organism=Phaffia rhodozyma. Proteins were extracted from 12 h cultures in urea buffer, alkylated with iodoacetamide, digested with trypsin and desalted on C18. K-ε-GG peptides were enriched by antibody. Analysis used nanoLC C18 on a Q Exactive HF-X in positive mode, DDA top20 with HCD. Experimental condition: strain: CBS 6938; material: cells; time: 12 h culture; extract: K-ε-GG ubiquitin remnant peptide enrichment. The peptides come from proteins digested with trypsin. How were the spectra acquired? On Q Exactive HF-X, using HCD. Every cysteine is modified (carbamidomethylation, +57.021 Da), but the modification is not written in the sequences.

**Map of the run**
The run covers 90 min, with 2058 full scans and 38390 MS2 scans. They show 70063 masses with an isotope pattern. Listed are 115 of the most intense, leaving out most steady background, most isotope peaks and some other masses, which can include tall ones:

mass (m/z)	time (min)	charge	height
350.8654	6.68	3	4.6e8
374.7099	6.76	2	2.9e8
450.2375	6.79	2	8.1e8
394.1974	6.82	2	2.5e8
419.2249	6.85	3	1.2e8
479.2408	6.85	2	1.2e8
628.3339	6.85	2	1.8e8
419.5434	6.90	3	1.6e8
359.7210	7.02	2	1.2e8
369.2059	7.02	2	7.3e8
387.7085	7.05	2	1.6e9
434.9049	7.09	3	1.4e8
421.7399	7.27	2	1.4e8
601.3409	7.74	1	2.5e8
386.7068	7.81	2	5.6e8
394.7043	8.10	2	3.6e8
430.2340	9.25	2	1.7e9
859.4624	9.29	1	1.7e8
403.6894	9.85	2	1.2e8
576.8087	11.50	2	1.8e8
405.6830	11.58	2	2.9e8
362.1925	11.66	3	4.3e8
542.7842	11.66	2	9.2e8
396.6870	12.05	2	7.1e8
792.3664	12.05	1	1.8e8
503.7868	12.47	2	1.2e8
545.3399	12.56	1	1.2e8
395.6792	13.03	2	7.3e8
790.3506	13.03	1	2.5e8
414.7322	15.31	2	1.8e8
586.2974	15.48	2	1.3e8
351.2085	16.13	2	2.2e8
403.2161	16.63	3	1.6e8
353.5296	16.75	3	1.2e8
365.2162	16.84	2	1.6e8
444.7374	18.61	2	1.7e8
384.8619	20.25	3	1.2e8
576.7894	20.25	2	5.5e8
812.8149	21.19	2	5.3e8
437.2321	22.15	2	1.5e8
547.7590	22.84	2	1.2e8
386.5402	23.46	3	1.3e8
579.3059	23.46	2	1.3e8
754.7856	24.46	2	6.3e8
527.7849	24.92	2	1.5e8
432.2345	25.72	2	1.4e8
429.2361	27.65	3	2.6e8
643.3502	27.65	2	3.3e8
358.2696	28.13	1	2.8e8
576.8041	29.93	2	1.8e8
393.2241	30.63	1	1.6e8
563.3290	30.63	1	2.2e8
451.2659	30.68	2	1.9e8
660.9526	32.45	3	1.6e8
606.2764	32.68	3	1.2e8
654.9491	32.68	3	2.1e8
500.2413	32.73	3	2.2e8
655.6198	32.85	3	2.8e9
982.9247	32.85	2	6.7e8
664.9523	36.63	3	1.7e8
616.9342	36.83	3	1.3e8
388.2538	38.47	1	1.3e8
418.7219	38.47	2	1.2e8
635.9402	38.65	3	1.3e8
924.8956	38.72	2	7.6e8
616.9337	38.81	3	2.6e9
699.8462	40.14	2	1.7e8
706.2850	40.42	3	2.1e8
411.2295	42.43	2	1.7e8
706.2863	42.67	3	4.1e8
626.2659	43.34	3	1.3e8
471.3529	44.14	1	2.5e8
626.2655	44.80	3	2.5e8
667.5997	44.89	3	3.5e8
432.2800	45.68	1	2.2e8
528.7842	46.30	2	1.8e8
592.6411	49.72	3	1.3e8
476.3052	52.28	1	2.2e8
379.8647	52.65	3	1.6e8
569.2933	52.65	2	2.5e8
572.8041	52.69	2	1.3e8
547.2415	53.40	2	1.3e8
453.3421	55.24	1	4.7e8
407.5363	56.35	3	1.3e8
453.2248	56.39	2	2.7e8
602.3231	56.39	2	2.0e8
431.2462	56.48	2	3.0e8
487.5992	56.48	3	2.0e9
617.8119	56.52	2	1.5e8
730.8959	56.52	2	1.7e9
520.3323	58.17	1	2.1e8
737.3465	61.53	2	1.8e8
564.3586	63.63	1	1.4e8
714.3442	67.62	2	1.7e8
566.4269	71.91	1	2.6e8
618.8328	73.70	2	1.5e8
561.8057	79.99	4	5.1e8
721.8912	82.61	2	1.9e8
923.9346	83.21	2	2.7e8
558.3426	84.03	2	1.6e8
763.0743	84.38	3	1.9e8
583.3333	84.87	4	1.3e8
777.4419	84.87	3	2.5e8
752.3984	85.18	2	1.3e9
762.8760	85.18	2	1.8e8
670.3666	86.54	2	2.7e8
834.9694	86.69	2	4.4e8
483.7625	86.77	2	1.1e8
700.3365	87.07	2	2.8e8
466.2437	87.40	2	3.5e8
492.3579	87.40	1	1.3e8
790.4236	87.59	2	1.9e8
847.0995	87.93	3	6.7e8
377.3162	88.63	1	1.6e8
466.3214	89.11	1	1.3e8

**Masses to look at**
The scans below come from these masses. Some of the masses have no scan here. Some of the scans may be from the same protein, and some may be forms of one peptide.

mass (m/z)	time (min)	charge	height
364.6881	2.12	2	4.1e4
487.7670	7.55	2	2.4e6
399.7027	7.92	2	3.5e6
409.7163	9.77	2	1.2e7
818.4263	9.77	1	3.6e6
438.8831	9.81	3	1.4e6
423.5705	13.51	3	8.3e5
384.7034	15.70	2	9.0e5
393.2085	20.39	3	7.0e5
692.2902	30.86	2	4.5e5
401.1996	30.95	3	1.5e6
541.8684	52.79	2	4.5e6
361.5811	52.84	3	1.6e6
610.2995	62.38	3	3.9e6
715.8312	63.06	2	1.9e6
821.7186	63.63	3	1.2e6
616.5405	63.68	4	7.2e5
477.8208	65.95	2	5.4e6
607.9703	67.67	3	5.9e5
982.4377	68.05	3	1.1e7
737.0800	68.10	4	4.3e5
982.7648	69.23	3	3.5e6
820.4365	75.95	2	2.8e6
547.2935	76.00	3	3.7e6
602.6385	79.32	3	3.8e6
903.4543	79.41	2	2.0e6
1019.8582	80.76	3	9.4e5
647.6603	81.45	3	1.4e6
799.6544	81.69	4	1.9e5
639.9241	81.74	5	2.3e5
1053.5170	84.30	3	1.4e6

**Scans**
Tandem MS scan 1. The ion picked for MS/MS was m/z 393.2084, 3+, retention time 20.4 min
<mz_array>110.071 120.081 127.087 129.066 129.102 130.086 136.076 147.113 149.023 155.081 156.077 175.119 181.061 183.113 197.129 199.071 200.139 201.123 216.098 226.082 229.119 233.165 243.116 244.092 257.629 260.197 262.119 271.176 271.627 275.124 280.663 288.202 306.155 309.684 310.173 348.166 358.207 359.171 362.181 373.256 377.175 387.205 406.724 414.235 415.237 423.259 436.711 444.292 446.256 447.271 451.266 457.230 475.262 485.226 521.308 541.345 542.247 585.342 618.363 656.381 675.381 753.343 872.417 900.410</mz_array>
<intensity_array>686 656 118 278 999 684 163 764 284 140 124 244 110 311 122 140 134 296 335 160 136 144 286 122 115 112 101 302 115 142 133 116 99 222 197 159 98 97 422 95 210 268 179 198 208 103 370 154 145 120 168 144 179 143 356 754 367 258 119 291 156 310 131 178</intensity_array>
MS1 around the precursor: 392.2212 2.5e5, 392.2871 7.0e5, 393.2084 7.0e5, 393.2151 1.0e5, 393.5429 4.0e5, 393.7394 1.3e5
Matched peaks: [(110.071, "H immonium"), (120.081, "F immonium"), (127.087, "int. GP-CO"), (129.102, "y1-H2O"), (130.086, "y1-NH3"), (147.113, "y1"), (155.081, "int. GP"), (201.123, "a2"), (229.119, "b2"), (243.116, "b4-H2O++"), (260.197, "y2"), (262.119, "int. GGF"), (271.627, "b5-H2O++"), (275.124, "int. HH"), (309.684, "y6++"), (348.166, "b3-H2O"), (359.171, "int. PGGF"), (377.175, "b8-H2O++"), (387.205, "p-H2O+++"), (406.724, "y8++"), (485.226, "b4-H2O"), (521.308, "y5"), (542.247, "b5-H2O"), (618.363, "y6"), (675.381, "y7"), (753.343, "b8-H2O"), (900.410, "b9-H2O")]
Hits:
1) EVHHGPGGFIK [0.99]
From: Uncharacterized protein (A0A0F7SF07, Phaffia rhodozyma)

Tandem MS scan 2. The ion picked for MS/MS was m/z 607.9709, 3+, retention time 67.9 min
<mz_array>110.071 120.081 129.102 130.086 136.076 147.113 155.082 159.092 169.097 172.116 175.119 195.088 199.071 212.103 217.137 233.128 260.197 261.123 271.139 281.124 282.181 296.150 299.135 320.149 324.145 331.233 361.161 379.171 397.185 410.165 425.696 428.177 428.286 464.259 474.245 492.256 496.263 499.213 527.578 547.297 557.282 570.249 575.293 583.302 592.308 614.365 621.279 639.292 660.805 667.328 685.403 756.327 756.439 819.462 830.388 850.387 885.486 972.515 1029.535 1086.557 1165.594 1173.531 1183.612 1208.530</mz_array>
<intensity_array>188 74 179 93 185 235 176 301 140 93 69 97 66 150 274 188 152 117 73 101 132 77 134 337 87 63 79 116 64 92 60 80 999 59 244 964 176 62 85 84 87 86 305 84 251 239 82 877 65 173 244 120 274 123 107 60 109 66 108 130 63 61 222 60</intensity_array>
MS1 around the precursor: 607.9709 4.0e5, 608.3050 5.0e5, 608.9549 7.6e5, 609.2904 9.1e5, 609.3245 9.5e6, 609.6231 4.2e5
Matched peaks: [(110.071, "H immonium"), (129.102, "y1-H2O"), (130.086, "y1-NH3"), (147.113, "y1"), (155.082, "int. GP"), (159.092, "W immonium"), (169.097, "int. PA"), (195.088, "b2"), (212.103, "int. PGG"), (260.197, "y2"), (282.181, "int. PAI"), (299.135, "int. PGGS"), (320.149, "b6++"), (331.233, "y3"), (361.161, "b4-H2O"), (379.171, "b4"), (397.185, "b8++"), (425.696, "b9++"), (428.177, "int. PGGSE"), (428.286, "y4"), (464.259, "a5"), (474.245, "b5-H2O"), (492.256, "b5"), (499.213, "int. PGGSEA"), (575.293, "b6-CH4SO"), (583.302, "y12-H2O++"), (592.308, "y12++"), (614.365, "y5"), (621.279, "b6-H2O"), (639.292, "b6"), (685.403, "y6"), (756.439, "y7"), (850.387, "b9"), (885.486, "y8"), (972.515, "y9"), (1029.535, "y10"), (1086.557, "y11"), (1165.594, "y12-H2O"), (1183.612, "y12"), (1208.530, "b13")]
Hits:
1) HGPSLM[Oxidation]PGGSEAAWPAIK [0.99]
From: 6-phosphogluconate dehydrogenase, decarboxylating (A0A0F7SL06, Phaffia rhodozyma)

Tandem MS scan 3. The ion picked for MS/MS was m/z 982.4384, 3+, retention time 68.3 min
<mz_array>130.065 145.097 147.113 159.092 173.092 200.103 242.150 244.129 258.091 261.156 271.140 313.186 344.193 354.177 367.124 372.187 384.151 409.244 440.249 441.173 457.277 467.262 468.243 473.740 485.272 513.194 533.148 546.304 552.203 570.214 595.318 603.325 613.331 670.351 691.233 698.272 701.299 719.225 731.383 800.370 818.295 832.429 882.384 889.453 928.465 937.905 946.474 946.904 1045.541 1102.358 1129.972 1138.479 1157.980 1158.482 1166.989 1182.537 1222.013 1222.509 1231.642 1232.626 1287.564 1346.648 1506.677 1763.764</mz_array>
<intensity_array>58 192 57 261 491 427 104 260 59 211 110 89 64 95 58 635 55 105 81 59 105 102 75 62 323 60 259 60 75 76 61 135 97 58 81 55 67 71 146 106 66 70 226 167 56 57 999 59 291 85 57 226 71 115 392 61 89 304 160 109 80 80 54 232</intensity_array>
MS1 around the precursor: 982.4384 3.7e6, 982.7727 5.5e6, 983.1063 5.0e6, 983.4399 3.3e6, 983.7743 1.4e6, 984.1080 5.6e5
Matched peaks: [(145.097, "a2"), (147.113, "y1"), (159.092, "W immonium"), (173.092, "b2"), (200.103, "int. AQ"), (242.150, "int. QI"), (244.129, "b3"), (258.091, "int. PC"), (271.140, "int. AAQ"), (313.186, "int. AQI"), (344.193, "a4"), (354.177, "b4-H2O"), (372.187, "b4"), (384.151, "int. PNGD"), (409.244, "y3"), (457.277, "a5"), (467.262, "b5-H2O"), (468.243, "b5-NH3"), (473.740, "y10++"), (485.272, "b5"), (513.194, "int. PNGDE"), (533.148, "int. PCCD"), (546.304, "y4"), (595.318, "b6-H2O"), (603.325, "y5"), (613.331, "b6"), (670.351, "b7"), (719.225, "int. PCCDW"), (731.383, "y7"), (818.295, "int. PCCDWV"), (832.429, "y8"), (882.384, "y16++"), (889.453, "y9"), (928.465, "y10-H2O"), (937.905, "y17-H2O++"), (946.474, "y10"), (946.904, "y17++"), (1045.541, "y11"), (1129.972, "y21-NH3++"), (1138.479, "y21++"), (1157.980, "y22-H2O++"), (1158.482, "y22-NH3++"), (1166.989, "y22++"), (1182.537, "b12"), (1222.013, "y23-H2O++"), (1222.509, "y23-NH3++"), (1287.564, "y24++"), (1346.648, "y13"), (1506.677, "y14"), (1763.764, "y16")]
Hits:
1) TAAQIQGPNGDEPCCDWVGGTGAGHYVK [0.99]
From: 6-phosphogluconate dehydrogenase, decarboxylating (A0A0F7SL06, Phaffia rhodozyma)

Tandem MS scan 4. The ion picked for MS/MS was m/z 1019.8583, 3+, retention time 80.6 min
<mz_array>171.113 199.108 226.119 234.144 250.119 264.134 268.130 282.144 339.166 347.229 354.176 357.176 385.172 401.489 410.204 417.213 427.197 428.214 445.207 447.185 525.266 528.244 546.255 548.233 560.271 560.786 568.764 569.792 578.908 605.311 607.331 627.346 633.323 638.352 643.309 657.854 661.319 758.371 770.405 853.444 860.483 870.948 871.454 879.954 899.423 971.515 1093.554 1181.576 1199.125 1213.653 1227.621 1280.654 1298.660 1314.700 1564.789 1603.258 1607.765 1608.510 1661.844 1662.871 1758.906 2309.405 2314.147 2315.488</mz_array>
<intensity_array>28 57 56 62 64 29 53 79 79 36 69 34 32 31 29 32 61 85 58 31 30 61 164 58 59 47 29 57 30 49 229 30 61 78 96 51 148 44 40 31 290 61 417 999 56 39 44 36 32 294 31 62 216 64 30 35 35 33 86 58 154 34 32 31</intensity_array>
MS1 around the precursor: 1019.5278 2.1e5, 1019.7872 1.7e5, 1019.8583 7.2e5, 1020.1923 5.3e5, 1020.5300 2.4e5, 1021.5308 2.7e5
Matched peaks: [(171.113, "a2"), (199.108, "b2"), (226.119, "int. PQ"), (234.144, "y2"), (264.134, "int. PPS-H2O"), (282.144, "int. PPS"), (347.229, "y3"), (354.176, "int. PQQ"), (357.176, "a4"), (385.172, "b4"), (428.214, "int. PTSAA"), (445.207, "int. PPSY"), (447.185, "int. PEGY"), (525.266, "int. PTSAAP"), (546.255, "int. PPSYT"), (548.233, "b5"), (560.271, "int. PEGYL"), (607.331, "y10++"), (627.346, "int. PSSK[GG]L"), (633.323, "a6"), (643.309, "b6-H2O"), (657.854, "y11++"), (661.319, "b6"), (758.371, "b7"), (853.444, "b8-H2O"), (860.483, "y7"), (870.948, "y15-H2O++"), (871.454, "b8"), (879.954, "y15++"), (971.515, "y8-NH3"), (1093.554, "y20++"), (1213.653, "y10"), (1227.621, "b12"), (1280.654, "b13-H2O"), (1298.660, "b13"), (1314.700, "y11"), (1564.789, "y13"), (1661.844, "y14"), (1758.906, "y15")]
Hits:
1) TPEGYLPIPTSAAPPSYTPQQPSSK[GG]LSK isolated at M+1 [0.99]
From: Uncharacterized protein (A0A0F7SF07, Phaffia rhodozyma)

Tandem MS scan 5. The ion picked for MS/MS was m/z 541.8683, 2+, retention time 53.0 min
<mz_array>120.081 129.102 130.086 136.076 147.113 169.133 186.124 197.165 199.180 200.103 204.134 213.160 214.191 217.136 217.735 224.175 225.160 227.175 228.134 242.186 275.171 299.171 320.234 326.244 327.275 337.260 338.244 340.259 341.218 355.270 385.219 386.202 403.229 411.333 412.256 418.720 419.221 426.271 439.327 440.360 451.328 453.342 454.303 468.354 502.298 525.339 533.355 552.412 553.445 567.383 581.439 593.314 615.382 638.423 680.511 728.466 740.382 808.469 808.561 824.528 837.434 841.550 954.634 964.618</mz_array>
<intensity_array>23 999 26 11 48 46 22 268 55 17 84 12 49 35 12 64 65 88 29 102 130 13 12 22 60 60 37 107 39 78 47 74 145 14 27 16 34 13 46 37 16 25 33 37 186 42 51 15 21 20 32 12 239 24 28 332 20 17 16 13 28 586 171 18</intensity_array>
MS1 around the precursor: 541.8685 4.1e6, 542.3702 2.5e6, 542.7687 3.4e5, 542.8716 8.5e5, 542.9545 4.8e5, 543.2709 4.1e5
Matched peaks: [(129.102, "y1-H2O"), (130.086, "y1-NH3"), (147.113, "y1"), (186.124, "y2-H2O"), (199.180, "int. II-CO"), (200.103, "int. QA"), (204.134, "y2"), (213.160, "int. LV"), (214.191, "a2"), (224.175, "b2-H2O"), (225.160, "b2-NH3"), (227.175, "int. II"), (228.134, "int. VQ"), (242.186, "b2"), (275.171, "y3"), (299.171, "int. VQA"), (326.244, "int. LLV"), (327.275, "a3"), (337.260, "b3-H2O"), (338.244, "b3-NH3"), (340.259, "int. IIL"), (341.218, "int. LVQ"), (355.270, "b3"), (385.219, "y4-H2O"), (386.202, "y4-NH3"), (403.229, "y4"), (412.256, "int. LVQA"), (439.327, "int. ILLV"), (440.360, "a4"), (451.328, "b4-NH3"), (453.342, "int. IILL"), (454.303, "int. LLVQ"), (468.354, "b4"), (502.298, "y5"), (533.355, "p-NH3++"), (553.445, "a5"), (581.439, "b5"), (615.382, "y6"), (680.511, "b6"), (728.466, "y7"), (808.561, "b7"), (824.528, "y8-NH3"), (841.550, "y8"), (954.634, "y9")]
Hits:
1) KIILLVQAGK [0.99]
From: 6-phosphogluconate dehydrogenase, decarboxylating (A0A0F7SL06, Phaffia rhodozyma)

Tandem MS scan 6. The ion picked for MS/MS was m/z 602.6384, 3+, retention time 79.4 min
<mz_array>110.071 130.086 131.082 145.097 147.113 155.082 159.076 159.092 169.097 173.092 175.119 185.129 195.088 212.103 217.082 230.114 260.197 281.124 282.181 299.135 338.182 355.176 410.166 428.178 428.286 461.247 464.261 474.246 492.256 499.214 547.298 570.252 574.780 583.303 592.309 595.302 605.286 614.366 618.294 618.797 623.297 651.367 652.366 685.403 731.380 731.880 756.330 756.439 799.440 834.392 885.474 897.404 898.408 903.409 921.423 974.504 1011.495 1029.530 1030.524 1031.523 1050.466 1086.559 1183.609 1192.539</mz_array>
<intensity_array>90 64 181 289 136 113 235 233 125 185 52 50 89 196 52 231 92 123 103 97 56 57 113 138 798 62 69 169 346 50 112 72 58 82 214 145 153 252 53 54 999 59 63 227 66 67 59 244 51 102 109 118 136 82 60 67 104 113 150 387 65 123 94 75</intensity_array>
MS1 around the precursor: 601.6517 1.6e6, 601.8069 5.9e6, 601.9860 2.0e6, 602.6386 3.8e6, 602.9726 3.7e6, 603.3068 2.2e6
Against scan 2, this peptide measures about 16.00 Da lighter. Recurring here: that scan's y4, y5, y6, y7, y10, y11, y12 and y12++. Moved by the same mass: scan 2's b6 to 623.297, b9 to 834.392, b13 to 1192.539.
Matched peaks: [(110.071, "H immonium"), (130.086, "y1-NH3"), (147.113, "y1"), (155.082, "int. GP"), (159.092, "W immonium"), (169.097, "int. PA"), (185.129, "int. AI"), (195.088, "b2"), (212.103, "int. PGG"), (217.082, "int. SE"), (260.197, "y2"), (282.181, "int. PAI"), (299.135, "int. PGGS"), (355.176, "int. AWP"), (428.178, "int. PGGSE"), (428.286, "y4"), (464.261, "a5"), (474.246, "b5-H2O"), (492.256, "b5"), (499.214, "int. PGGSEA"), (583.303, "y12-H2O++"), (592.309, "y12++"), (595.302, "a6"), (605.286, "b6-H2O"), (614.366, "y5"), (623.297, "b6"), (685.403, "y6"), (756.439, "y7"), (834.392, "b9"), (903.409, "b10-H2O"), (921.423, "b10"), (1029.530, "y10"), (1050.466, "b11"), (1086.559, "y11"), (1183.609, "y12"), (1192.539, "b13")]
Hits:
1) HGPSLMPGGSEAAWPAIK [0.99]
From: 6-phosphogluconate dehydrogenase, decarboxylating (A0A0F7SL06, Phaffia rhodozyma)

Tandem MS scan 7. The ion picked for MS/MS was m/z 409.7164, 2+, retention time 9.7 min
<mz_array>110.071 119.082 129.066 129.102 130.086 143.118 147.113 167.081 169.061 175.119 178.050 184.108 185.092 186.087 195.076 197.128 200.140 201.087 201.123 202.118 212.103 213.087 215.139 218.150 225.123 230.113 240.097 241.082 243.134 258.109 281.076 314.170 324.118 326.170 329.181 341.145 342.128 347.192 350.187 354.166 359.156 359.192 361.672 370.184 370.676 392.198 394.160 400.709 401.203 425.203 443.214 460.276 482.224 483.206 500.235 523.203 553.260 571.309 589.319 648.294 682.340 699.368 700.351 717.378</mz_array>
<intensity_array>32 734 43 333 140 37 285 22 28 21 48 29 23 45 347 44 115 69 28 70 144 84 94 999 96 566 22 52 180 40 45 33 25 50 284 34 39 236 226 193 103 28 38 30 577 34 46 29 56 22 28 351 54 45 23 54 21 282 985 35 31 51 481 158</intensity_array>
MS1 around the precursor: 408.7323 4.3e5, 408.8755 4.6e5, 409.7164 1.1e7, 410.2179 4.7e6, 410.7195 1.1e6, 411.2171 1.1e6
Matched peaks: [(129.102, "y1-H2O"), (130.086, "y1-NH3"), (147.113, "y1"), (200.140, "y2-H2O"), (201.087, "int. EA"), (201.123, "y2-NH3"), (202.118, "a2"), (212.103, "b2-H2O"), (213.087, "b2-NH3"), (215.139, "int. EL-CO"), (218.150, "y2"), (225.123, "int. EL-H2O"), (230.113, "b2"), (240.097, "int. QE-H2O"), (243.134, "int. EL"), (258.109, "int. QE"), (314.170, "int. LEA"), (329.181, "y3-H2O"), (341.145, "b3-H2O"), (342.128, "b3-NH3"), (347.192, "y3"), (350.187, "y6-H2O++"), (359.156, "b3"), (359.192, "y6++"), (400.709, "p-H2O++"), (401.203, "p-NH3++"), (443.214, "int. ELEA"), (460.276, "y4"), (500.235, "int. QELE"), (571.309, "y5-H2O"), (589.319, "y5"), (699.368, "y6-H2O"), (700.351, "y6-NH3"), (717.378, "y6")]
Hits:
1) TQELEAK [0.99]
From: 6-phosphogluconate dehydrogenase, decarboxylating (A0A0F7SL06, Phaffia rhodozyma)

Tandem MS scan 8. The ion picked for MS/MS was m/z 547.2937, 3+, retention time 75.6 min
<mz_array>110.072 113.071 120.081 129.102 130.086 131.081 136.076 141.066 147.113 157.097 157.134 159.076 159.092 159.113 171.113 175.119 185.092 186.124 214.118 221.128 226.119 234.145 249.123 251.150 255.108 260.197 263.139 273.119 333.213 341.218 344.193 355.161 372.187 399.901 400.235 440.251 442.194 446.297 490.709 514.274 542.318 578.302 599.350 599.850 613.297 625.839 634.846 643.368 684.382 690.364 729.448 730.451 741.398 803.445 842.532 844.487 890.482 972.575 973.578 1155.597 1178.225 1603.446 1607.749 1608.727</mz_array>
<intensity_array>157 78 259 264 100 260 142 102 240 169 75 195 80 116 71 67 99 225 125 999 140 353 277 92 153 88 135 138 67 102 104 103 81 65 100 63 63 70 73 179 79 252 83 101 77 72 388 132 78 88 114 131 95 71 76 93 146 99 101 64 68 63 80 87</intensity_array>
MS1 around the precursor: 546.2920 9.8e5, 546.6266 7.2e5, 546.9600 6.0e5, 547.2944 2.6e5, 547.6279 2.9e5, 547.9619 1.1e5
Matched peaks: [(110.072, "H immonium"), (129.102, "y1-H2O"), (130.086, "y1-NH3"), (131.081, "a2"), (141.066, "b2-H2O"), (147.113, "y1"), (159.076, "b2"), (234.145, "y2"), (255.108, "b3-H2O"), (273.119, "b3"), (333.213, "y3"), (341.218, "int. VIGA"), (344.193, "a4"), (355.161, "b4-NH3"), (372.187, "b4"), (446.297, "y4"), (514.274, "y9++"), (578.302, "y11++"), (625.839, "y12-H2O++"), (634.846, "y12++"), (684.382, "y13++"), (690.364, "y6"), (741.398, "y14++"), (803.445, "y7"), (890.482, "y8"), (1155.597, "y11")]
Hits:
1) GTNVIGAHSIEDLVSK [0.99]
From: 6-phosphogluconate dehydrogenase, decarboxylating (A0A0F7SL06, Phaffia rhodozyma)

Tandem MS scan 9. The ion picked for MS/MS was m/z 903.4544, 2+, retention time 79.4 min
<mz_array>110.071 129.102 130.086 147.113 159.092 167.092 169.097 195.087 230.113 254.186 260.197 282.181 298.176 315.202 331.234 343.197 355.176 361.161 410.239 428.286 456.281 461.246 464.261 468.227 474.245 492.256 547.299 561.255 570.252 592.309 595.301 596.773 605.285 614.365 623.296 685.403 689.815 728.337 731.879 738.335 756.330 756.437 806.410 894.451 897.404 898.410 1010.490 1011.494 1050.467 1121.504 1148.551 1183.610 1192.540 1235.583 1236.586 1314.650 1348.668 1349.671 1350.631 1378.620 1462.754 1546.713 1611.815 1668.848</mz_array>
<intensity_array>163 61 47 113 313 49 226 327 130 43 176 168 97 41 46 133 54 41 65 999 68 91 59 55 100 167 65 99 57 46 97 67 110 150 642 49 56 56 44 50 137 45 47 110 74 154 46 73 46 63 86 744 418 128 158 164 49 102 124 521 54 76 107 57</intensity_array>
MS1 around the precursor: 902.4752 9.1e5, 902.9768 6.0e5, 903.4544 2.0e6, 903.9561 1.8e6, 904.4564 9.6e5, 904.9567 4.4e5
The same neutral mass as scan 6, in a different charge state and at about the same time. Recurring here: scan 6's y1, y2, y4, y5, y6, y7, y12 and y12++.
Matched peaks: [(110.071, "H immonium"), (129.102, "y1-H2O"), (130.086, "y1-NH3"), (147.113, "y1"), (159.092, "W immonium"), (167.092, "a2"), (169.097, "int. PA"), (195.087, "b2"), (260.197, "y2"), (282.181, "int. PAI"), (298.176, "int. PSL"), (331.234, "y3"), (355.176, "int. AWP"), (361.161, "b4-H2O"), (428.286, "y4"), (464.261, "a5"), (474.245, "b5-H2O"), (492.256, "b5"), (561.255, "b12++"), (592.309, "y12++"), (595.301, "a6"), (596.773, "b13++"), (605.285, "b6-H2O"), (614.365, "y5"), (623.296, "b6"), (685.403, "y6"), (689.815, "b14++"), (738.335, "b15++"), (756.437, "y7"), (806.410, "y16++"), (894.451, "p-H2O++"), (1050.467, "b11"), (1121.504, "b12"), (1183.610, "y12"), (1192.540, "b13"), (1314.650, "y13"), (1350.631, "a14"), (1378.620, "b14"), (1546.713, "b16"), (1611.815, "y16"), (1668.848, "y17")]
Hits:
1) HGPSLMPGGSEAAWPAIK [0.99]
From: 6-phosphogluconate dehydrogenase, decarboxylating (A0A0F7SL06, Phaffia rhodozyma)
Probable second peptide in the scan: SAALLLSHLGYTDQASR [z=2] - b3 230.113, b4 343.197, b5 456.281, y4 461.246, y8 897.404, y9 1010.490

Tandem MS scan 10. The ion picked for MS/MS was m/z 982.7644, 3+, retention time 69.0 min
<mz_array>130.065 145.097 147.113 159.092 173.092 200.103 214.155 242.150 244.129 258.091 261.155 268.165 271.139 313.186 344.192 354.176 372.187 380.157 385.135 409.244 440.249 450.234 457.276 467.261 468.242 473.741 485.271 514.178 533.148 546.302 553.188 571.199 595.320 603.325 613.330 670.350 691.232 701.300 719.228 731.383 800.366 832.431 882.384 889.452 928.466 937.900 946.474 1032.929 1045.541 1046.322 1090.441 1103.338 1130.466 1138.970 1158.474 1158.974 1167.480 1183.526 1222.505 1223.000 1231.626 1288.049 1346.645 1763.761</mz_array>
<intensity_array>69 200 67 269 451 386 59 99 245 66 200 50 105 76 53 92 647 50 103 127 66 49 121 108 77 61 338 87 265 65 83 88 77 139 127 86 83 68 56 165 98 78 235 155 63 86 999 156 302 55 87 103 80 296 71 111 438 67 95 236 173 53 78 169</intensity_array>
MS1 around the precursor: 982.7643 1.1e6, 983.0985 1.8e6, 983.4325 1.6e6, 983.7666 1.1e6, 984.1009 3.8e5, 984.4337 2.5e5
Against scan 3, this peptide measures about 0.98 Da heavier. The peaks in common include that scan's y8, y9, y10, y10++, y11, y13, y16 and y16++. Shifted by that mass, divided by the ion's charge: scan 3's b12 to 1183.526, y21++ to 1138.970, y22++ to 1167.480, y24++ to 1288.049.
Matched peaks: [(145.097, "a2"), (147.113, "y1"), (159.092, "W immonium"), (173.092, "b2"), (200.103, "int. AQ"), (214.155, "int. QI-CO"), (242.150, "int. QI"), (244.129, "b3"), (258.091, "int. PC"), (271.139, "int. AAQ"), (313.186, "int. AQI"), (344.192, "a4"), (354.176, "b4-H2O"), (372.187, "b4"), (385.135, "int. PN[Deamidated]GD"), (409.244, "y3"), (457.276, "a5"), (467.261, "b5-H2O"), (468.242, "b5-NH3"), (473.741, "y10++"), (485.271, "b5"), (514.178, "int. PN[Deamidated]GDE"), (533.148, "int. PCCD"), (546.302, "y4"), (595.320, "b6-H2O"), (603.325, "y5"), (613.330, "b6"), (670.350, "b7"), (719.228, "int. PCCDW"), (731.383, "y7"), (832.431, "y8"), (882.384, "y16++"), (889.452, "y9"), (928.466, "y10-H2O"), (937.900, "y17-H2O++"), (946.474, "y10"), (1032.929, "y19++"), (1045.541, "y11"), (1090.441, "y20++"), (1130.466, "y21-NH3++"), (1138.970, "y21++"), (1158.474, "y22-H2O++"), (1158.974, "y22-NH3++"), (1167.480, "y22++"), (1183.526, "b12"), (1222.505, "y23-H2O++"), (1223.000, "y23-NH3++"), (1231.626, "y12"), (1288.049, "y24++"), (1346.645, "y13"), (1763.761, "y16")]
Hits:
1) TAAQIQGPN[Deamidated]GDEPCCDWVGGTGAGHYVK [0.98]
From: 6-phosphogluconate dehydrogenase, decarboxylating (A0A0F7SL06, Phaffia rhodozyma)

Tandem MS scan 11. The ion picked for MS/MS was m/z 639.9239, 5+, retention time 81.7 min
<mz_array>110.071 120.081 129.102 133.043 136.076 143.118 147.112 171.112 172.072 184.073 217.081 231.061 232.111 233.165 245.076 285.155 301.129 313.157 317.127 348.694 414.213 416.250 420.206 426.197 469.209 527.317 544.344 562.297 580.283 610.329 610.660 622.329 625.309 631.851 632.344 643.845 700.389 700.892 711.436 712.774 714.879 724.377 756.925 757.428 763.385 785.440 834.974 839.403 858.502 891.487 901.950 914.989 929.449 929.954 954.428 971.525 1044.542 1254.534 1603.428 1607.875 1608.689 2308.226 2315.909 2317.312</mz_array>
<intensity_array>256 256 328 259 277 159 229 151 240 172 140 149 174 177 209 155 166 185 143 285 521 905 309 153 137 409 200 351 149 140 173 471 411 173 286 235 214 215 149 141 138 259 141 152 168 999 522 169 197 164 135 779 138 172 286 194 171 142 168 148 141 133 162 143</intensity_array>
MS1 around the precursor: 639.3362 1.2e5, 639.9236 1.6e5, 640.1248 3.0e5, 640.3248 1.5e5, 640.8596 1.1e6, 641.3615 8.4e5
Matched peaks: [(110.071, "H immonium"), (129.102, "y1-H2O"), (133.043, "C(cam) immonium"), (136.076, "Y immonium"), (143.118, "int. GL-CO"), (147.112, "y1"), (171.112, "int. GL"), (172.072, "int. GN"), (217.081, "int. DE-CO"), (231.061, "int. DD"), (245.076, "int. DE"), (285.155, "int. GNI"), (301.129, "int. YH"), (313.157, "b5++"), (317.127, "int. CVG"), (414.213, "b3"), (416.250, "y4"), (420.206, "b7++"), (426.197, "int. PNVD"), (469.209, "b8-NH3++"), (527.317, "y5-NH3"), (544.344, "y5"), (610.329, "y15+++"), (610.660, "y15+++ isotope"), (625.309, "b5"), (643.845, "y10++"), (700.389, "y11++"), (700.892, "y11++ isotope"), (724.377, "b6"), (756.925, "y12++"), (757.428, "y12++ isotope"), (785.440, "y13++"), (834.974, "y14++"), (839.403, "b7"), (914.989, "y15++"), (954.428, "b8"), (971.525, "y16++"), (1044.542, "y9"), (1254.534, "b11")]
Hits:
1) IYHPNVDDEGNICVGLLK[GG]QDAWKPATK [0.99]
From: E2 ubiquitin-conjugating enzyme (A0A0F7SFW4, Phaffia rhodozyma)

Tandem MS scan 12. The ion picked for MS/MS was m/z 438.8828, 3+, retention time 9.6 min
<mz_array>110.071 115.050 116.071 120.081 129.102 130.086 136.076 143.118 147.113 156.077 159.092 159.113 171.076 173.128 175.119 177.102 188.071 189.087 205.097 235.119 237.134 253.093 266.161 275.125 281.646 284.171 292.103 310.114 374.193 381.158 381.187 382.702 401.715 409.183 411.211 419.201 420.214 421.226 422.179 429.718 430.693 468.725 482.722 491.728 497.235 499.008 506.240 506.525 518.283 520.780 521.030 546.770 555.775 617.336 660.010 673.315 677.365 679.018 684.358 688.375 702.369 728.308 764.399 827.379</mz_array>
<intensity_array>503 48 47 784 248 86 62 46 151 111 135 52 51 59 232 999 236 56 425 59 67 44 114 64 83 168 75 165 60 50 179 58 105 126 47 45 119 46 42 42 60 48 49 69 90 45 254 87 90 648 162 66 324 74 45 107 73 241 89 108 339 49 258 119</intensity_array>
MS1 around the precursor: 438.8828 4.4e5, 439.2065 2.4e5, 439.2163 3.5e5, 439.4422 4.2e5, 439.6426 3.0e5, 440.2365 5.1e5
Matched peaks: [(110.071, "H immonium"), (120.081, "F immonium"), (129.102, "y1-H2O"), (130.086, "y1-NH3"), (147.113, "y1"), (177.102, "a2"), (205.097, "b2"), (235.119, "int. HP"), (253.093, "int. DH"), (266.161, "y2-H2O"), (275.125, "int. HH"), (284.171, "y2"), (310.114, "int. GDH"), (409.183, "int. VGDH"), (411.211, "y7-H2O++"), (419.201, "int. HPSP"), (420.214, "y7++"), (421.226, "y3"), (468.725, "y8-H2O++"), (497.235, "y9-H2O++"), (506.240, "y9++"), (518.283, "y4"), (546.770, "y10-H2O++"), (555.775, "y10++"), (684.358, "y6-H2O"), (702.369, "y6")]
Hits:
1) GFVGDHPSPHHK [0.99]
From: Uncharacterized protein (A0A0F7SF07, Phaffia rhodozyma)

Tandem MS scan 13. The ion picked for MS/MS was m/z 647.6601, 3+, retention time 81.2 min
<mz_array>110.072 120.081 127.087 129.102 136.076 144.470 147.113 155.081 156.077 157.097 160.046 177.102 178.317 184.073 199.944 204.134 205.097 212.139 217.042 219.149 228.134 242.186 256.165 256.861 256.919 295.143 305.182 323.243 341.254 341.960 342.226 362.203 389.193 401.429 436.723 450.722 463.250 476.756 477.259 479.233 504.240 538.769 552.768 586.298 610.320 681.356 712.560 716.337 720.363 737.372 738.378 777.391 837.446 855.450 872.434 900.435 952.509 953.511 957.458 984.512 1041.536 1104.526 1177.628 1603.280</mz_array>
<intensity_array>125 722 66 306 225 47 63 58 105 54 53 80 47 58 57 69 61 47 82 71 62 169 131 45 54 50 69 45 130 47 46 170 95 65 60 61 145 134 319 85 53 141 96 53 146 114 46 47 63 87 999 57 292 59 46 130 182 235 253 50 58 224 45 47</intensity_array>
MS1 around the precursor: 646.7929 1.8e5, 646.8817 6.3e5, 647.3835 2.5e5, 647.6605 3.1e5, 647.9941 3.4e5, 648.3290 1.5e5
Matched peaks: [(110.072, "H immonium"), (120.081, "F immonium"), (127.087, "a2"), (129.102, "y1-H2O"), (136.076, "Y immonium"), (147.113, "y1"), (155.081, "b2"), (157.097, "int. VG"), (177.102, "int. GF-CO"), (204.134, "y2"), (205.097, "int. GF"), (228.134, "int. VGA"), (305.182, "y3"), (362.203, "y4"), (389.193, "b4"), (450.722, "b9++"), (463.250, "y5"), (479.233, "b10++"), (552.768, "b11++"), (610.320, "y6"), (681.356, "y7"), (720.363, "y8-H2O"), (737.372, "b8"), (738.378, "y8"), (837.446, "y9"), (900.435, "b9"), (957.458, "b10"), (984.512, "y10"), (1041.536, "y11"), (1104.526, "b11")]
Hits:
1) GPPHPPPGYGFVGAFTGTGK [0.99]
From: Uncharacterized protein (A0A0F7SF07, Phaffia rhodozyma)

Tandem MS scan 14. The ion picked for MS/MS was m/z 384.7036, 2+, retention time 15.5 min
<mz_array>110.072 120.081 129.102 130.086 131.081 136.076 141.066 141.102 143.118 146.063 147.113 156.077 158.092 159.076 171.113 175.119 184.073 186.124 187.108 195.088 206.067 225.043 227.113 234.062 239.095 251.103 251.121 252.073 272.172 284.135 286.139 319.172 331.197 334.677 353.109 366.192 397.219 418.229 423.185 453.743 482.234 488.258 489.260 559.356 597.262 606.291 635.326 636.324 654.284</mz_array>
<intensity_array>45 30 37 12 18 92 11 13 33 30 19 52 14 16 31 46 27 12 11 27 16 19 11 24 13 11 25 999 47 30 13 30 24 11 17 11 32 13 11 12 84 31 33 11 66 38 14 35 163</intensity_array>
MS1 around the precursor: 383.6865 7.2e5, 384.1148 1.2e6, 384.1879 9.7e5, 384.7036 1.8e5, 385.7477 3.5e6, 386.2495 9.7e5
Matched peaks: [(110.072, "H immonium"), (131.081, "a2"), (141.066, "b2-H2O"), (156.077, "y1"), (159.076, "b2"), (227.113, "y2"), (284.135, "y3"), (397.219, "y4")]
Hits:
1) GTNVIGAH [0.75]
From: 6-phosphogluconate dehydrogenase, decarboxylating (A0A0F7SL06, Phaffia rhodozyma), if the peptide is right

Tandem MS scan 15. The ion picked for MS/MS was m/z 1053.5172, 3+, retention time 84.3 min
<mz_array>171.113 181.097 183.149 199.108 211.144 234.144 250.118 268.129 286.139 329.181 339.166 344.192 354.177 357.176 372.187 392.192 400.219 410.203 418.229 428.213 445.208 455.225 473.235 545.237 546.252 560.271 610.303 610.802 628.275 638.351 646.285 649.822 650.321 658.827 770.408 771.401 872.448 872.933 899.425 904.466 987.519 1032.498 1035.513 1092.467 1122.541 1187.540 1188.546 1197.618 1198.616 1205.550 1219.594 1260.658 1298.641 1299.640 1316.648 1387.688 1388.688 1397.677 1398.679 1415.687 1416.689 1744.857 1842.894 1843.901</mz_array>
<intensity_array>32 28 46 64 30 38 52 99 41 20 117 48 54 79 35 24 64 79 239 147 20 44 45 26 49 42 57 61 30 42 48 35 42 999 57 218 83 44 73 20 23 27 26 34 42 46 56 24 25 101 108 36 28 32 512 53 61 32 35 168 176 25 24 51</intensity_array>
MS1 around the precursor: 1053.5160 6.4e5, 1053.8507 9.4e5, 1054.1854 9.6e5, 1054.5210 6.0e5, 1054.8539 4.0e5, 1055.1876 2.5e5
Matched peaks: [(171.113, "int. TP-CO"), (181.097, "int. TP-H2O"), (183.149, "int. LP-CO"), (199.108, "int. TP"), (211.144, "int. LP"), (234.144, "y2"), (268.129, "int. PTS-H2O"), (286.139, "int. PTS"), (344.192, "int. K[GG]T"), (354.177, "int. PQQ"), (357.176, "int. PTSA"), (372.187, "int. EK[GG]"), (400.219, "y4-H2O"), (418.229, "y4"), (428.213, "y8-NH3++"), (445.208, "int. PPSY"), (455.225, "int. TPQQ"), (473.235, "int. EK[GG]T"), (545.237, "b3"), (546.252, "int. PPSYT"), (560.271, "int. PEGYL"), (610.303, "y11++"), (610.802, "y11++ isotope"), (628.275, "b4-H2O"), (646.285, "b4"), (649.822, "y12-H2O++"), (650.321, "y12-H2O++ isotope"), (658.827, "y12++"), (771.401, "y7"), (872.448, "y8"), (1035.513, "y9"), (1092.467, "b8"), (1122.541, "y10"), (1187.540, "b9-H2O"), (1188.546, "b9-H2O isotope"), (1205.550, "b9"), (1219.594, "y11"), (1298.641, "y12-H2O"), (1299.640, "y12-H2O isotope"), (1316.648, "y12"), (1387.688, "y13"), (1388.688, "y13 isotope"), (1397.677, "b11-H2O"), (1398.679, "b11-H2O isotope"), (1415.687, "b11"), (1416.689, "b11 isotope"), (1842.894, "b16"), (1843.901, "b16 isotope")]
Hits:
1) [Acetyl]-MEK[GG]TPEGYLPIPTSAAPPSYTPQQPSSK [0.99]
From: Uncharacterized protein (A0A0F7SF07, Phaffia rhodozyma)

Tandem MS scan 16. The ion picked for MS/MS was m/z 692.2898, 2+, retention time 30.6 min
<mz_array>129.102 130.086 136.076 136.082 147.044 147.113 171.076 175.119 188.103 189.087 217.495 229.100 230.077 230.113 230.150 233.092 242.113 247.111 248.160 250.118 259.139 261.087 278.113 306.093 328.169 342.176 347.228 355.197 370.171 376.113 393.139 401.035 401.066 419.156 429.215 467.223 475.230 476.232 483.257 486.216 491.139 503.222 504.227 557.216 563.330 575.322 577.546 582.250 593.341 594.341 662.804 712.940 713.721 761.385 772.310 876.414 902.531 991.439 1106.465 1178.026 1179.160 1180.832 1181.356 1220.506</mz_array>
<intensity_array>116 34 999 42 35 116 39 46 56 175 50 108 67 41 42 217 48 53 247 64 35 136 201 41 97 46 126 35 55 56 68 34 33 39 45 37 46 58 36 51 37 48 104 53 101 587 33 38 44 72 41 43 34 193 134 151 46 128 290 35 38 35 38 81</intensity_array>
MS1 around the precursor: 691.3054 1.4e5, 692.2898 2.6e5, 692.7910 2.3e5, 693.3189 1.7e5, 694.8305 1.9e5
Matched peaks: [(129.102, "y1-H2O"), (130.086, "y1-NH3"), (136.076, "Y immonium"), (147.113, "y1"), (229.100, "int. PM"), (230.077, "int. ND"), (230.150, "y2-H2O"), (248.160, "y2"), (250.118, "a2"), (261.087, "b2-NH3"), (278.113, "b2"), (328.169, "int. PMV"), (347.228, "y3"), (376.113, "b3-NH3"), (393.139, "b3"), (429.215, "int. PMVT"), (491.139, "b4-NH3"), (575.322, "y5"), (761.385, "y7"), (876.414, "y8"), (991.439, "y9"), (1106.465, "y10"), (1220.506, "y11")]
Hits:
1) YNDDDGEPMVTK [0.99]
From: 6-phosphogluconate dehydrogenase, decarboxylating (A0A0F7SL06, Phaffia rhodozyma)

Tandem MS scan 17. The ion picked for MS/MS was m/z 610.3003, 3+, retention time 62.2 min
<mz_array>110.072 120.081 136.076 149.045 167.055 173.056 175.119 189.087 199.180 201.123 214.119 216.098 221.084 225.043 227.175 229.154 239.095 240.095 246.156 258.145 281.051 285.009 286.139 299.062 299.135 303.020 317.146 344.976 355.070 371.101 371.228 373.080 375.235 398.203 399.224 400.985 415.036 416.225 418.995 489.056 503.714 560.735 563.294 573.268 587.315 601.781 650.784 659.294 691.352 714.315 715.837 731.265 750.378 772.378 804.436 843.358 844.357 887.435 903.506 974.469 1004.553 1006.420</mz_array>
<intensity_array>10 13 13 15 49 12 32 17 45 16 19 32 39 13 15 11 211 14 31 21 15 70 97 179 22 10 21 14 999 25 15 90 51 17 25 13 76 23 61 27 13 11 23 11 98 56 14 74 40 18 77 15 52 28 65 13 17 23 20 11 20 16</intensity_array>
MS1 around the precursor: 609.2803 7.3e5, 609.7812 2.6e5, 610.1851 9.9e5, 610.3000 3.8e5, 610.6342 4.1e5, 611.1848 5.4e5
Matched peaks: [(110.072, "H immonium"), (136.076, "Y immonium"), (173.056, "b2"), (175.119, "y1"), (258.145, "a3"), (286.139, "b3"), (371.228, "a4"), (375.235, "y3"), (399.224, "b4"), (573.268, "y10++"), (587.315, "y5"), (601.781, "y11++"), (650.784, "y12-NH3++"), (659.294, "y12++"), (715.837, "y13++"), (750.378, "y6"), (772.378, "y14++"), (887.435, "y7"), (974.469, "y8")]
Hits:
1) GDIIIDGGNSHYPDSIR [0.99]
From: 6-phosphogluconate dehydrogenase, decarboxylating (A0A0F7SL06, Phaffia rhodozyma)
Probable second peptide in the scan: TNTVIQFPGSR [z=2] - b2 216.098, b3 317.146, y4 416.225, y5 563.294, y6 691.352, y7 804.436, y8 903.506, y9 1004.553

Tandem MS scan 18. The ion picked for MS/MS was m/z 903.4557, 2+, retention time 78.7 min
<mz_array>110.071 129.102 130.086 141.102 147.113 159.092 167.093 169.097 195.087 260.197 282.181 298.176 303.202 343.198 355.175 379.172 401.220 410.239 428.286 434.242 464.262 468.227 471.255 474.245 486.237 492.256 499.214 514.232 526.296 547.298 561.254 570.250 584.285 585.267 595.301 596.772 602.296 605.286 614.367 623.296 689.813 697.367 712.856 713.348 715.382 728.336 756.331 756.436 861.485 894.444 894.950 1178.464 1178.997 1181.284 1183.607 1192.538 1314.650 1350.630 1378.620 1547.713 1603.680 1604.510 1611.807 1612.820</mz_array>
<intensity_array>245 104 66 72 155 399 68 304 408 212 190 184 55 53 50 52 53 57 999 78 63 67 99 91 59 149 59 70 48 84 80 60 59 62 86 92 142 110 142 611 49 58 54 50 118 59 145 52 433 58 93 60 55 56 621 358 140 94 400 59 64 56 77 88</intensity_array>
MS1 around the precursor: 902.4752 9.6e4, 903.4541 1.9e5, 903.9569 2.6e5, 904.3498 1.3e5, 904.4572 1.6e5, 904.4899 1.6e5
The same precursor as scan 9. Shared peaks include that scan's y1, y2, y4, y5, y7, y12, y13 and y16.
Matched peaks: [(110.071, "H immonium"), (129.102, "y1-H2O"), (130.086, "y1-NH3"), (141.102, "int. PA-CO"), (147.113, "y1"), (159.092, "W immonium"), (167.093, "a2"), (169.097, "int. PA"), (195.087, "b2"), (260.197, "y2"), (282.181, "int. PAI"), (298.176, "int. PSL"), (355.175, "int. AWP"), (379.172, "b4"), (428.286, "y4"), (464.262, "a5"), (474.245, "b5-H2O"), (492.256, "b5"), (499.214, "int. PGGSEA"), (561.254, "b12++"), (595.301, "a6"), (596.772, "b13++"), (605.286, "b6-H2O"), (614.367, "y5"), (623.296, "b6"), (689.813, "b14++"), (756.436, "y7"), (894.444, "p-H2O++"), (894.950, "p-H2O++ isotope"), (1183.607, "y12"), (1192.538, "b13"), (1314.650, "y13"), (1350.630, "a14"), (1378.620, "b14"), (1611.807, "y16"), (1612.820, "y16 isotope")]
Hits:
1) HGPSLMPGGSEAAWPAIK [0.99]
From: 6-phosphogluconate dehydrogenase, decarboxylating (A0A0F7SL06, Phaffia rhodozyma)

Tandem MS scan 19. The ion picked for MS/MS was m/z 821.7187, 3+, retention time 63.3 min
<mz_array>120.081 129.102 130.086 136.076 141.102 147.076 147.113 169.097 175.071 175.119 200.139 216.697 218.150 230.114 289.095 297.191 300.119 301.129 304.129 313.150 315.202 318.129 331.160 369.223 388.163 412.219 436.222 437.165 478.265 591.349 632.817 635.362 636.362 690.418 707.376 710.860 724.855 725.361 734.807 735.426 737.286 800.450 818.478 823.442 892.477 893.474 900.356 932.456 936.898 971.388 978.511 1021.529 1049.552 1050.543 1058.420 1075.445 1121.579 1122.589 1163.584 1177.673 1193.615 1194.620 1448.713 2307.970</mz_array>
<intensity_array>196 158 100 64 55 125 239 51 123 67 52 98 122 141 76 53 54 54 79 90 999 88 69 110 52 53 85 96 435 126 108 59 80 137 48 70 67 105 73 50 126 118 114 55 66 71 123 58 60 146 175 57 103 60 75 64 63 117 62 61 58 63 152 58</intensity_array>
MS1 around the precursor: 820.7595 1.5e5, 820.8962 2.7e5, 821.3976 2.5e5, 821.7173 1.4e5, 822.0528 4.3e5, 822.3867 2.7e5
Matched peaks: [(120.081, "F immonium"), (129.102, "y1-H2O"), (130.086, "y1-NH3"), (136.076, "Y immonium"), (141.102, "int. PA-CO"), (147.076, "a2"), (147.113, "y1"), (169.097, "int. PA"), (175.071, "b2"), (200.139, "y2-H2O"), (218.150, "y2"), (289.095, "int. CQ"), (297.191, "y3-H2O"), (301.129, "int. YH"), (304.129, "b3-H2O"), (315.202, "y3"), (388.163, "int. CQV"), (437.165, "b4"), (478.265, "y4"), (591.349, "y5"), (690.418, "y6"), (734.807, "b12-NH3++"), (737.286, "b6"), (818.478, "y7"), (900.356, "b7"), (932.456, "y15++"), (936.898, "b15++"), (971.388, "b8"), (978.511, "y8"), (1049.552, "y9"), (1058.420, "b9"), (1163.584, "y10")]
Hits:
1) SSFDYHYASK[GG]NACQVIYPAK [0.99]
From: ubiquitinyl hydrolase 1 (A0A0F7SMK6, Phaffia rhodozyma)

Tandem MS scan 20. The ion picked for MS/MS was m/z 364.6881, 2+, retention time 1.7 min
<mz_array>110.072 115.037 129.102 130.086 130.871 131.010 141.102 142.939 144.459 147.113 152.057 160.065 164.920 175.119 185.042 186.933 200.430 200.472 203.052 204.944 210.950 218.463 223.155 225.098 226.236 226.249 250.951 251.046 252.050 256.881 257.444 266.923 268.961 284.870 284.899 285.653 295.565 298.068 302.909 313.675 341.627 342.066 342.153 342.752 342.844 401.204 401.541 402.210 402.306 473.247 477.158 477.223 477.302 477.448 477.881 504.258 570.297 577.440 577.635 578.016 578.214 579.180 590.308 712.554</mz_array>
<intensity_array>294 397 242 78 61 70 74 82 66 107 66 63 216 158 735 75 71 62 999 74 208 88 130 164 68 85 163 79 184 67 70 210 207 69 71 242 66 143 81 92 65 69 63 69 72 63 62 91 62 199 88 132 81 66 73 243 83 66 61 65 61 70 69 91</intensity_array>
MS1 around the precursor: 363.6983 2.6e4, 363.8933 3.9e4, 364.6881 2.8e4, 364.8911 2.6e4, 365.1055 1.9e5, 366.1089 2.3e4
Matched peaks: none
Hits: no peptide assigned

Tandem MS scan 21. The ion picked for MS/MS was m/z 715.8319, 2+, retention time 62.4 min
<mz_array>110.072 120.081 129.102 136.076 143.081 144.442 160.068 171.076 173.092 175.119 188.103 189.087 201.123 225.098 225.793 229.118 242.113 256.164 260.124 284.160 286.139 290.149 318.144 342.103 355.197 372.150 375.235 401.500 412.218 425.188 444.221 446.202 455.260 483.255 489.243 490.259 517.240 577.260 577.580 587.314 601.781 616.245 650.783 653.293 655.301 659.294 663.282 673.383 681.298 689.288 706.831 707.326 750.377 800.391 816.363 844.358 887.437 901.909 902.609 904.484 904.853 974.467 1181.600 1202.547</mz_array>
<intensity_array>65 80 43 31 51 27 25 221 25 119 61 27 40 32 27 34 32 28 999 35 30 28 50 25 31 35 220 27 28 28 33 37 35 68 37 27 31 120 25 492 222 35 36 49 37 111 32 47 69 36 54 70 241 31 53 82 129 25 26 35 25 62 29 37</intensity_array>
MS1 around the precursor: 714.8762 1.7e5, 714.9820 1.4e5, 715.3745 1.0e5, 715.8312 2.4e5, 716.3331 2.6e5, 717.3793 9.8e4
Relative to scan 17, this peptide measures about 398.23 Da lighter. Shared peaks include scan 17's y1, y3, y5, y6, y7, y8, y11++ and y12++.
Matched peaks: [(110.072, "H immonium"), (136.076, "Y immonium"), (175.119, "y1"), (201.123, "a2"), (225.098, "int. SH"), (229.118, "b2"), (286.139, "b3"), (375.235, "y3"), (444.221, "y7++"), (490.259, "y4"), (587.314, "y5"), (601.781, "y11++"), (650.783, "y12-NH3++"), (659.294, "y12++"), (663.282, "b7-H2O"), (681.298, "b7"), (706.831, "p-H2O++"), (707.326, "p-NH3++"), (750.377, "y6"), (816.363, "a8"), (844.358, "b8"), (887.437, "y7"), (974.467, "y8"), (1202.547, "y11")]
Hits:
1) IDGGNSHYPDSIR [0.90]
From: 6-phosphogluconate dehydrogenase, decarboxylating (A0A0F7SL06, Phaffia rhodozyma)

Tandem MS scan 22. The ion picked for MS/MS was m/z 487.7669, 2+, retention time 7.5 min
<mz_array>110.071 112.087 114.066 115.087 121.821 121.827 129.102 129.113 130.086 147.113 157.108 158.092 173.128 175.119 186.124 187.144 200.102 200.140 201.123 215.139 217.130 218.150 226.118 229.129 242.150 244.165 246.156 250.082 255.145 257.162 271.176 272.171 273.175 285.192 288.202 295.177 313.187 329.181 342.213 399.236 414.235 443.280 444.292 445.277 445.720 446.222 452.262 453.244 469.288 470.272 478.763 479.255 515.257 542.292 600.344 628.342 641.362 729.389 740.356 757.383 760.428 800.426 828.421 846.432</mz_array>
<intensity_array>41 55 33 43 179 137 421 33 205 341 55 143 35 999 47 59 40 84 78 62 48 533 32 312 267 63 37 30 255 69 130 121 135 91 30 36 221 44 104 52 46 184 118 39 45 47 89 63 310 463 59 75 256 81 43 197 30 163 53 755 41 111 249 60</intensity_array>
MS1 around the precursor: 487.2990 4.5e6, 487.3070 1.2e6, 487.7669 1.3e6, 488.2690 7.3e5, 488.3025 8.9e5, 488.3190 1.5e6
Relative to scan 7, the neutral mass is about 156.10 Da heavier. The peaks in common include scan 7's y1 and y2. Moved by the same mass: that scan's b3 to 515.257 (b4 here).
Matched peaks: [(112.087, "R-NH3 immonium"), (129.102, "y1-H2O"), (129.113, "a1"), (130.086, "y1-NH3"), (147.113, "y1"), (200.140, "y2-H2O"), (201.123, "y2-NH3"), (218.150, "y2"), (329.181, "y3-H2O"), (478.763, "p-H2O++"), (479.255, "p-NH3++"), (515.257, "b4"), (600.344, "a5"), (628.342, "b5"), (729.389, "a6"), (740.356, "b6-NH3"), (757.383, "b6"), (800.426, "a7"), (828.421, "b7")]
Hits:
1) RTQELEAK [0.99]
From: 6-phosphogluconate dehydrogenase, decarboxylating (A0A0F7SL06, Phaffia rhodozyma)

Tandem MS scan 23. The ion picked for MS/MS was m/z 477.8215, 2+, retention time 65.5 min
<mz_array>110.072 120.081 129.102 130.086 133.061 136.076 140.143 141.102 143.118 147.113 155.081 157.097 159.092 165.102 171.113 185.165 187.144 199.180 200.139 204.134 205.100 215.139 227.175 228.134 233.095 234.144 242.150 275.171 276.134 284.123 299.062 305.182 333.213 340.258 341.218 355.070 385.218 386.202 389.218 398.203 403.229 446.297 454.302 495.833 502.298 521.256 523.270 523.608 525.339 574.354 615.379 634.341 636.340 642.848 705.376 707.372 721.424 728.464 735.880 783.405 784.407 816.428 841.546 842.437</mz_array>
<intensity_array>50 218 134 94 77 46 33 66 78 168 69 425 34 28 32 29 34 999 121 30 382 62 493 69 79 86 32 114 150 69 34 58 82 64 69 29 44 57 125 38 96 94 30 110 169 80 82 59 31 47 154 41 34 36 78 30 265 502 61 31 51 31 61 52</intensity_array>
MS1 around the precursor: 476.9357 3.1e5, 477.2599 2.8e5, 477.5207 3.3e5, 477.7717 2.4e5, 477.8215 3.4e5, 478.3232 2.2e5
Against scan 5, the neutral mass is about 128.09 Da lighter. The peaks in common include that scan's y1, y2, y3, y4, y5, y6, y7 and y8. Moved by the same mass: that scan's b3 to 227.175 (b2 here), b4 to 340.258 (b3 here).
Matched peaks: [(129.102, "y1-H2O"), (130.086, "y1-NH3"), (147.113, "y1"), (199.180, "a2"), (200.139, "int. VQ-CO"), (204.134, "y2"), (227.175, "b2"), (228.134, "int. VQ"), (275.171, "y3"), (340.258, "b3"), (341.218, "int. LVQ"), (385.218, "y4-H2O"), (386.202, "y4-NH3"), (403.229, "y4"), (454.302, "int. LLVQ"), (502.298, "y5"), (615.379, "y6"), (728.464, "y7"), (841.546, "y8")]
Hits:
1) IILLVQAGK [0.99]
From: 6-phosphogluconate dehydrogenase, decarboxylating (A0A0F7SL06, Phaffia rhodozyma)
Probable second peptide in the scan: TMFQLVSK [z=2] - b2 233.095, y2 234.144, y3 333.213, y4 446.297, y5 574.354, y6 721.424

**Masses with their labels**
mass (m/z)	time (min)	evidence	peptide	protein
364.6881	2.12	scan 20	not assigned	-
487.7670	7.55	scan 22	RTQELEAK	6-phosphogluconate dehydrogenase, decarboxylating (A0A0F7SL06)
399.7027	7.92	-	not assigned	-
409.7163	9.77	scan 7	TQELEAK	6-phosphogluconate dehydrogenase, decarboxylating (A0A0F7SL06)
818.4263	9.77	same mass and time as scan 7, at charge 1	TQELEAK	6-phosphogluconate dehydrogenase, decarboxylating (A0A0F7SL06)
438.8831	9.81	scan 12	GFVGDHPSPHHK	Uncharacterized protein (A0A0F7SF07)
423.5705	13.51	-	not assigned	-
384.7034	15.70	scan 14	GTNVIGAH (uncertain)	6-phosphogluconate dehydrogenase, decarboxylating (A0A0F7SL06), if the peptide is right
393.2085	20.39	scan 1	EVHHGPGGFIK	Uncharacterized protein (A0A0F7SF07)
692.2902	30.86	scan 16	YNDDDGEPMVTK	6-phosphogluconate dehydrogenase, decarboxylating (A0A0F7SL06)
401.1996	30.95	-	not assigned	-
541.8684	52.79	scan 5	KIILLVQAGK	6-phosphogluconate dehydrogenase, decarboxylating (A0A0F7SL06)
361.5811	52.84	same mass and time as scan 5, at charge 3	KIILLVQAGK	6-phosphogluconate dehydrogenase, decarboxylating (A0A0F7SL06)
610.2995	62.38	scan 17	GDIIIDGGNSHYPDSIR	6-phosphogluconate dehydrogenase, decarboxylating (A0A0F7SL06)
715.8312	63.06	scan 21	IDGGNSHYPDSIR	6-phosphogluconate dehydrogenase, decarboxylating (A0A0F7SL06)
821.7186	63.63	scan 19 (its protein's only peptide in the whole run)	SSFDYHYASK[GG]NACQVIYPAK	ubiquitinyl hydrolase 1 (A0A0F7SMK6) (rests on one peptide)
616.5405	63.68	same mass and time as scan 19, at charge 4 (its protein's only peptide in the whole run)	SSFDYHYASK[GG]NACQVIYPAK	ubiquitinyl hydrolase 1 (A0A0F7SMK6) (rests on one peptide)
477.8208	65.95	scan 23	IILLVQAGK	6-phosphogluconate dehydrogenase, decarboxylating (A0A0F7SL06)
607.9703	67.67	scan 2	HGPSLM[Oxidation]PGGSEAAWPAIK	6-phosphogluconate dehydrogenase, decarboxylating (A0A0F7SL06)
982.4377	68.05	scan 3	TAAQIQGPNGDEPCCDWVGGTGAGHYVK	6-phosphogluconate dehydrogenase, decarboxylating (A0A0F7SL06)
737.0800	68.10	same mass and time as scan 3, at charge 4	TAAQIQGPNGDEPCCDWVGGTGAGHYVK	6-phosphogluconate dehydrogenase, decarboxylating (A0A0F7SL06)
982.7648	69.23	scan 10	TAAQIQGPN[Deamidated]GDEPCCDWVGGTGAGHYVK	6-phosphogluconate dehydrogenase, decarboxylating (A0A0F7SL06)
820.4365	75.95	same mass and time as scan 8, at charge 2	GTNVIGAHSIEDLVSK	6-phosphogluconate dehydrogenase, decarboxylating (A0A0F7SL06)
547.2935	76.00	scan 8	GTNVIGAHSIEDLVSK	6-phosphogluconate dehydrogenase, decarboxylating (A0A0F7SL06)
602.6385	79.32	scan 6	HGPSLMPGGSEAAWPAIK	6-phosphogluconate dehydrogenase, decarboxylating (A0A0F7SL06)
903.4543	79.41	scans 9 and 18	HGPSLMPGGSEAAWPAIK	6-phosphogluconate dehydrogenase, decarboxylating (A0A0F7SL06)
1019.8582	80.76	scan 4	TPEGYLPIPTSAAPPSYTPQQPSSK[GG]LSK isolated at M+1	Uncharacterized protein (A0A0F7SF07)
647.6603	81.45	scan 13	GPPHPPPGYGFVGAFTGTGK	Uncharacterized protein (A0A0F7SF07)
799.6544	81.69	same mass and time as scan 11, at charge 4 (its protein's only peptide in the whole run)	IYHPNVDDEGNICVGLLK[GG]QDAWKPATK	E2 ubiquitin-conjugating enzyme (A0A0F7SFW4) (rests on one peptide)
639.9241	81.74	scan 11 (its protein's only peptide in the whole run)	IYHPNVDDEGNICVGLLK[GG]QDAWKPATK	E2 ubiquitin-conjugating enzyme (A0A0F7SFW4) (rests on one peptide)
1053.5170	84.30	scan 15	[Acetyl]-MEK[GG]TPEGYLPIPTSAAPPSYTPQQPSSK	Uncharacterized protein (A0A0F7SF07)

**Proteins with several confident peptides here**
- Scans 1, 4, 12, 13 and 15: 5 peptides of Uncharacterized protein (A0A0F7SF07, Phaffia rhodozyma). These scans cover residues 1-31, 422-444 and 549-568 of its 574 residues.
- Scans 2, 3, 5, 6, 7, 8, 9, 10, 16, 17, 18, 21, 22 and 23: 10 peptides of 6-phosphogluconate dehydrogenase, decarboxylating (A0A0F7SL06, Phaffia rhodozyma). These scans cover residues 48-63, 69-78, 94-118, 136-153, 159-186 and 244-255 of its 492 residues. Scan 14 may belong here too.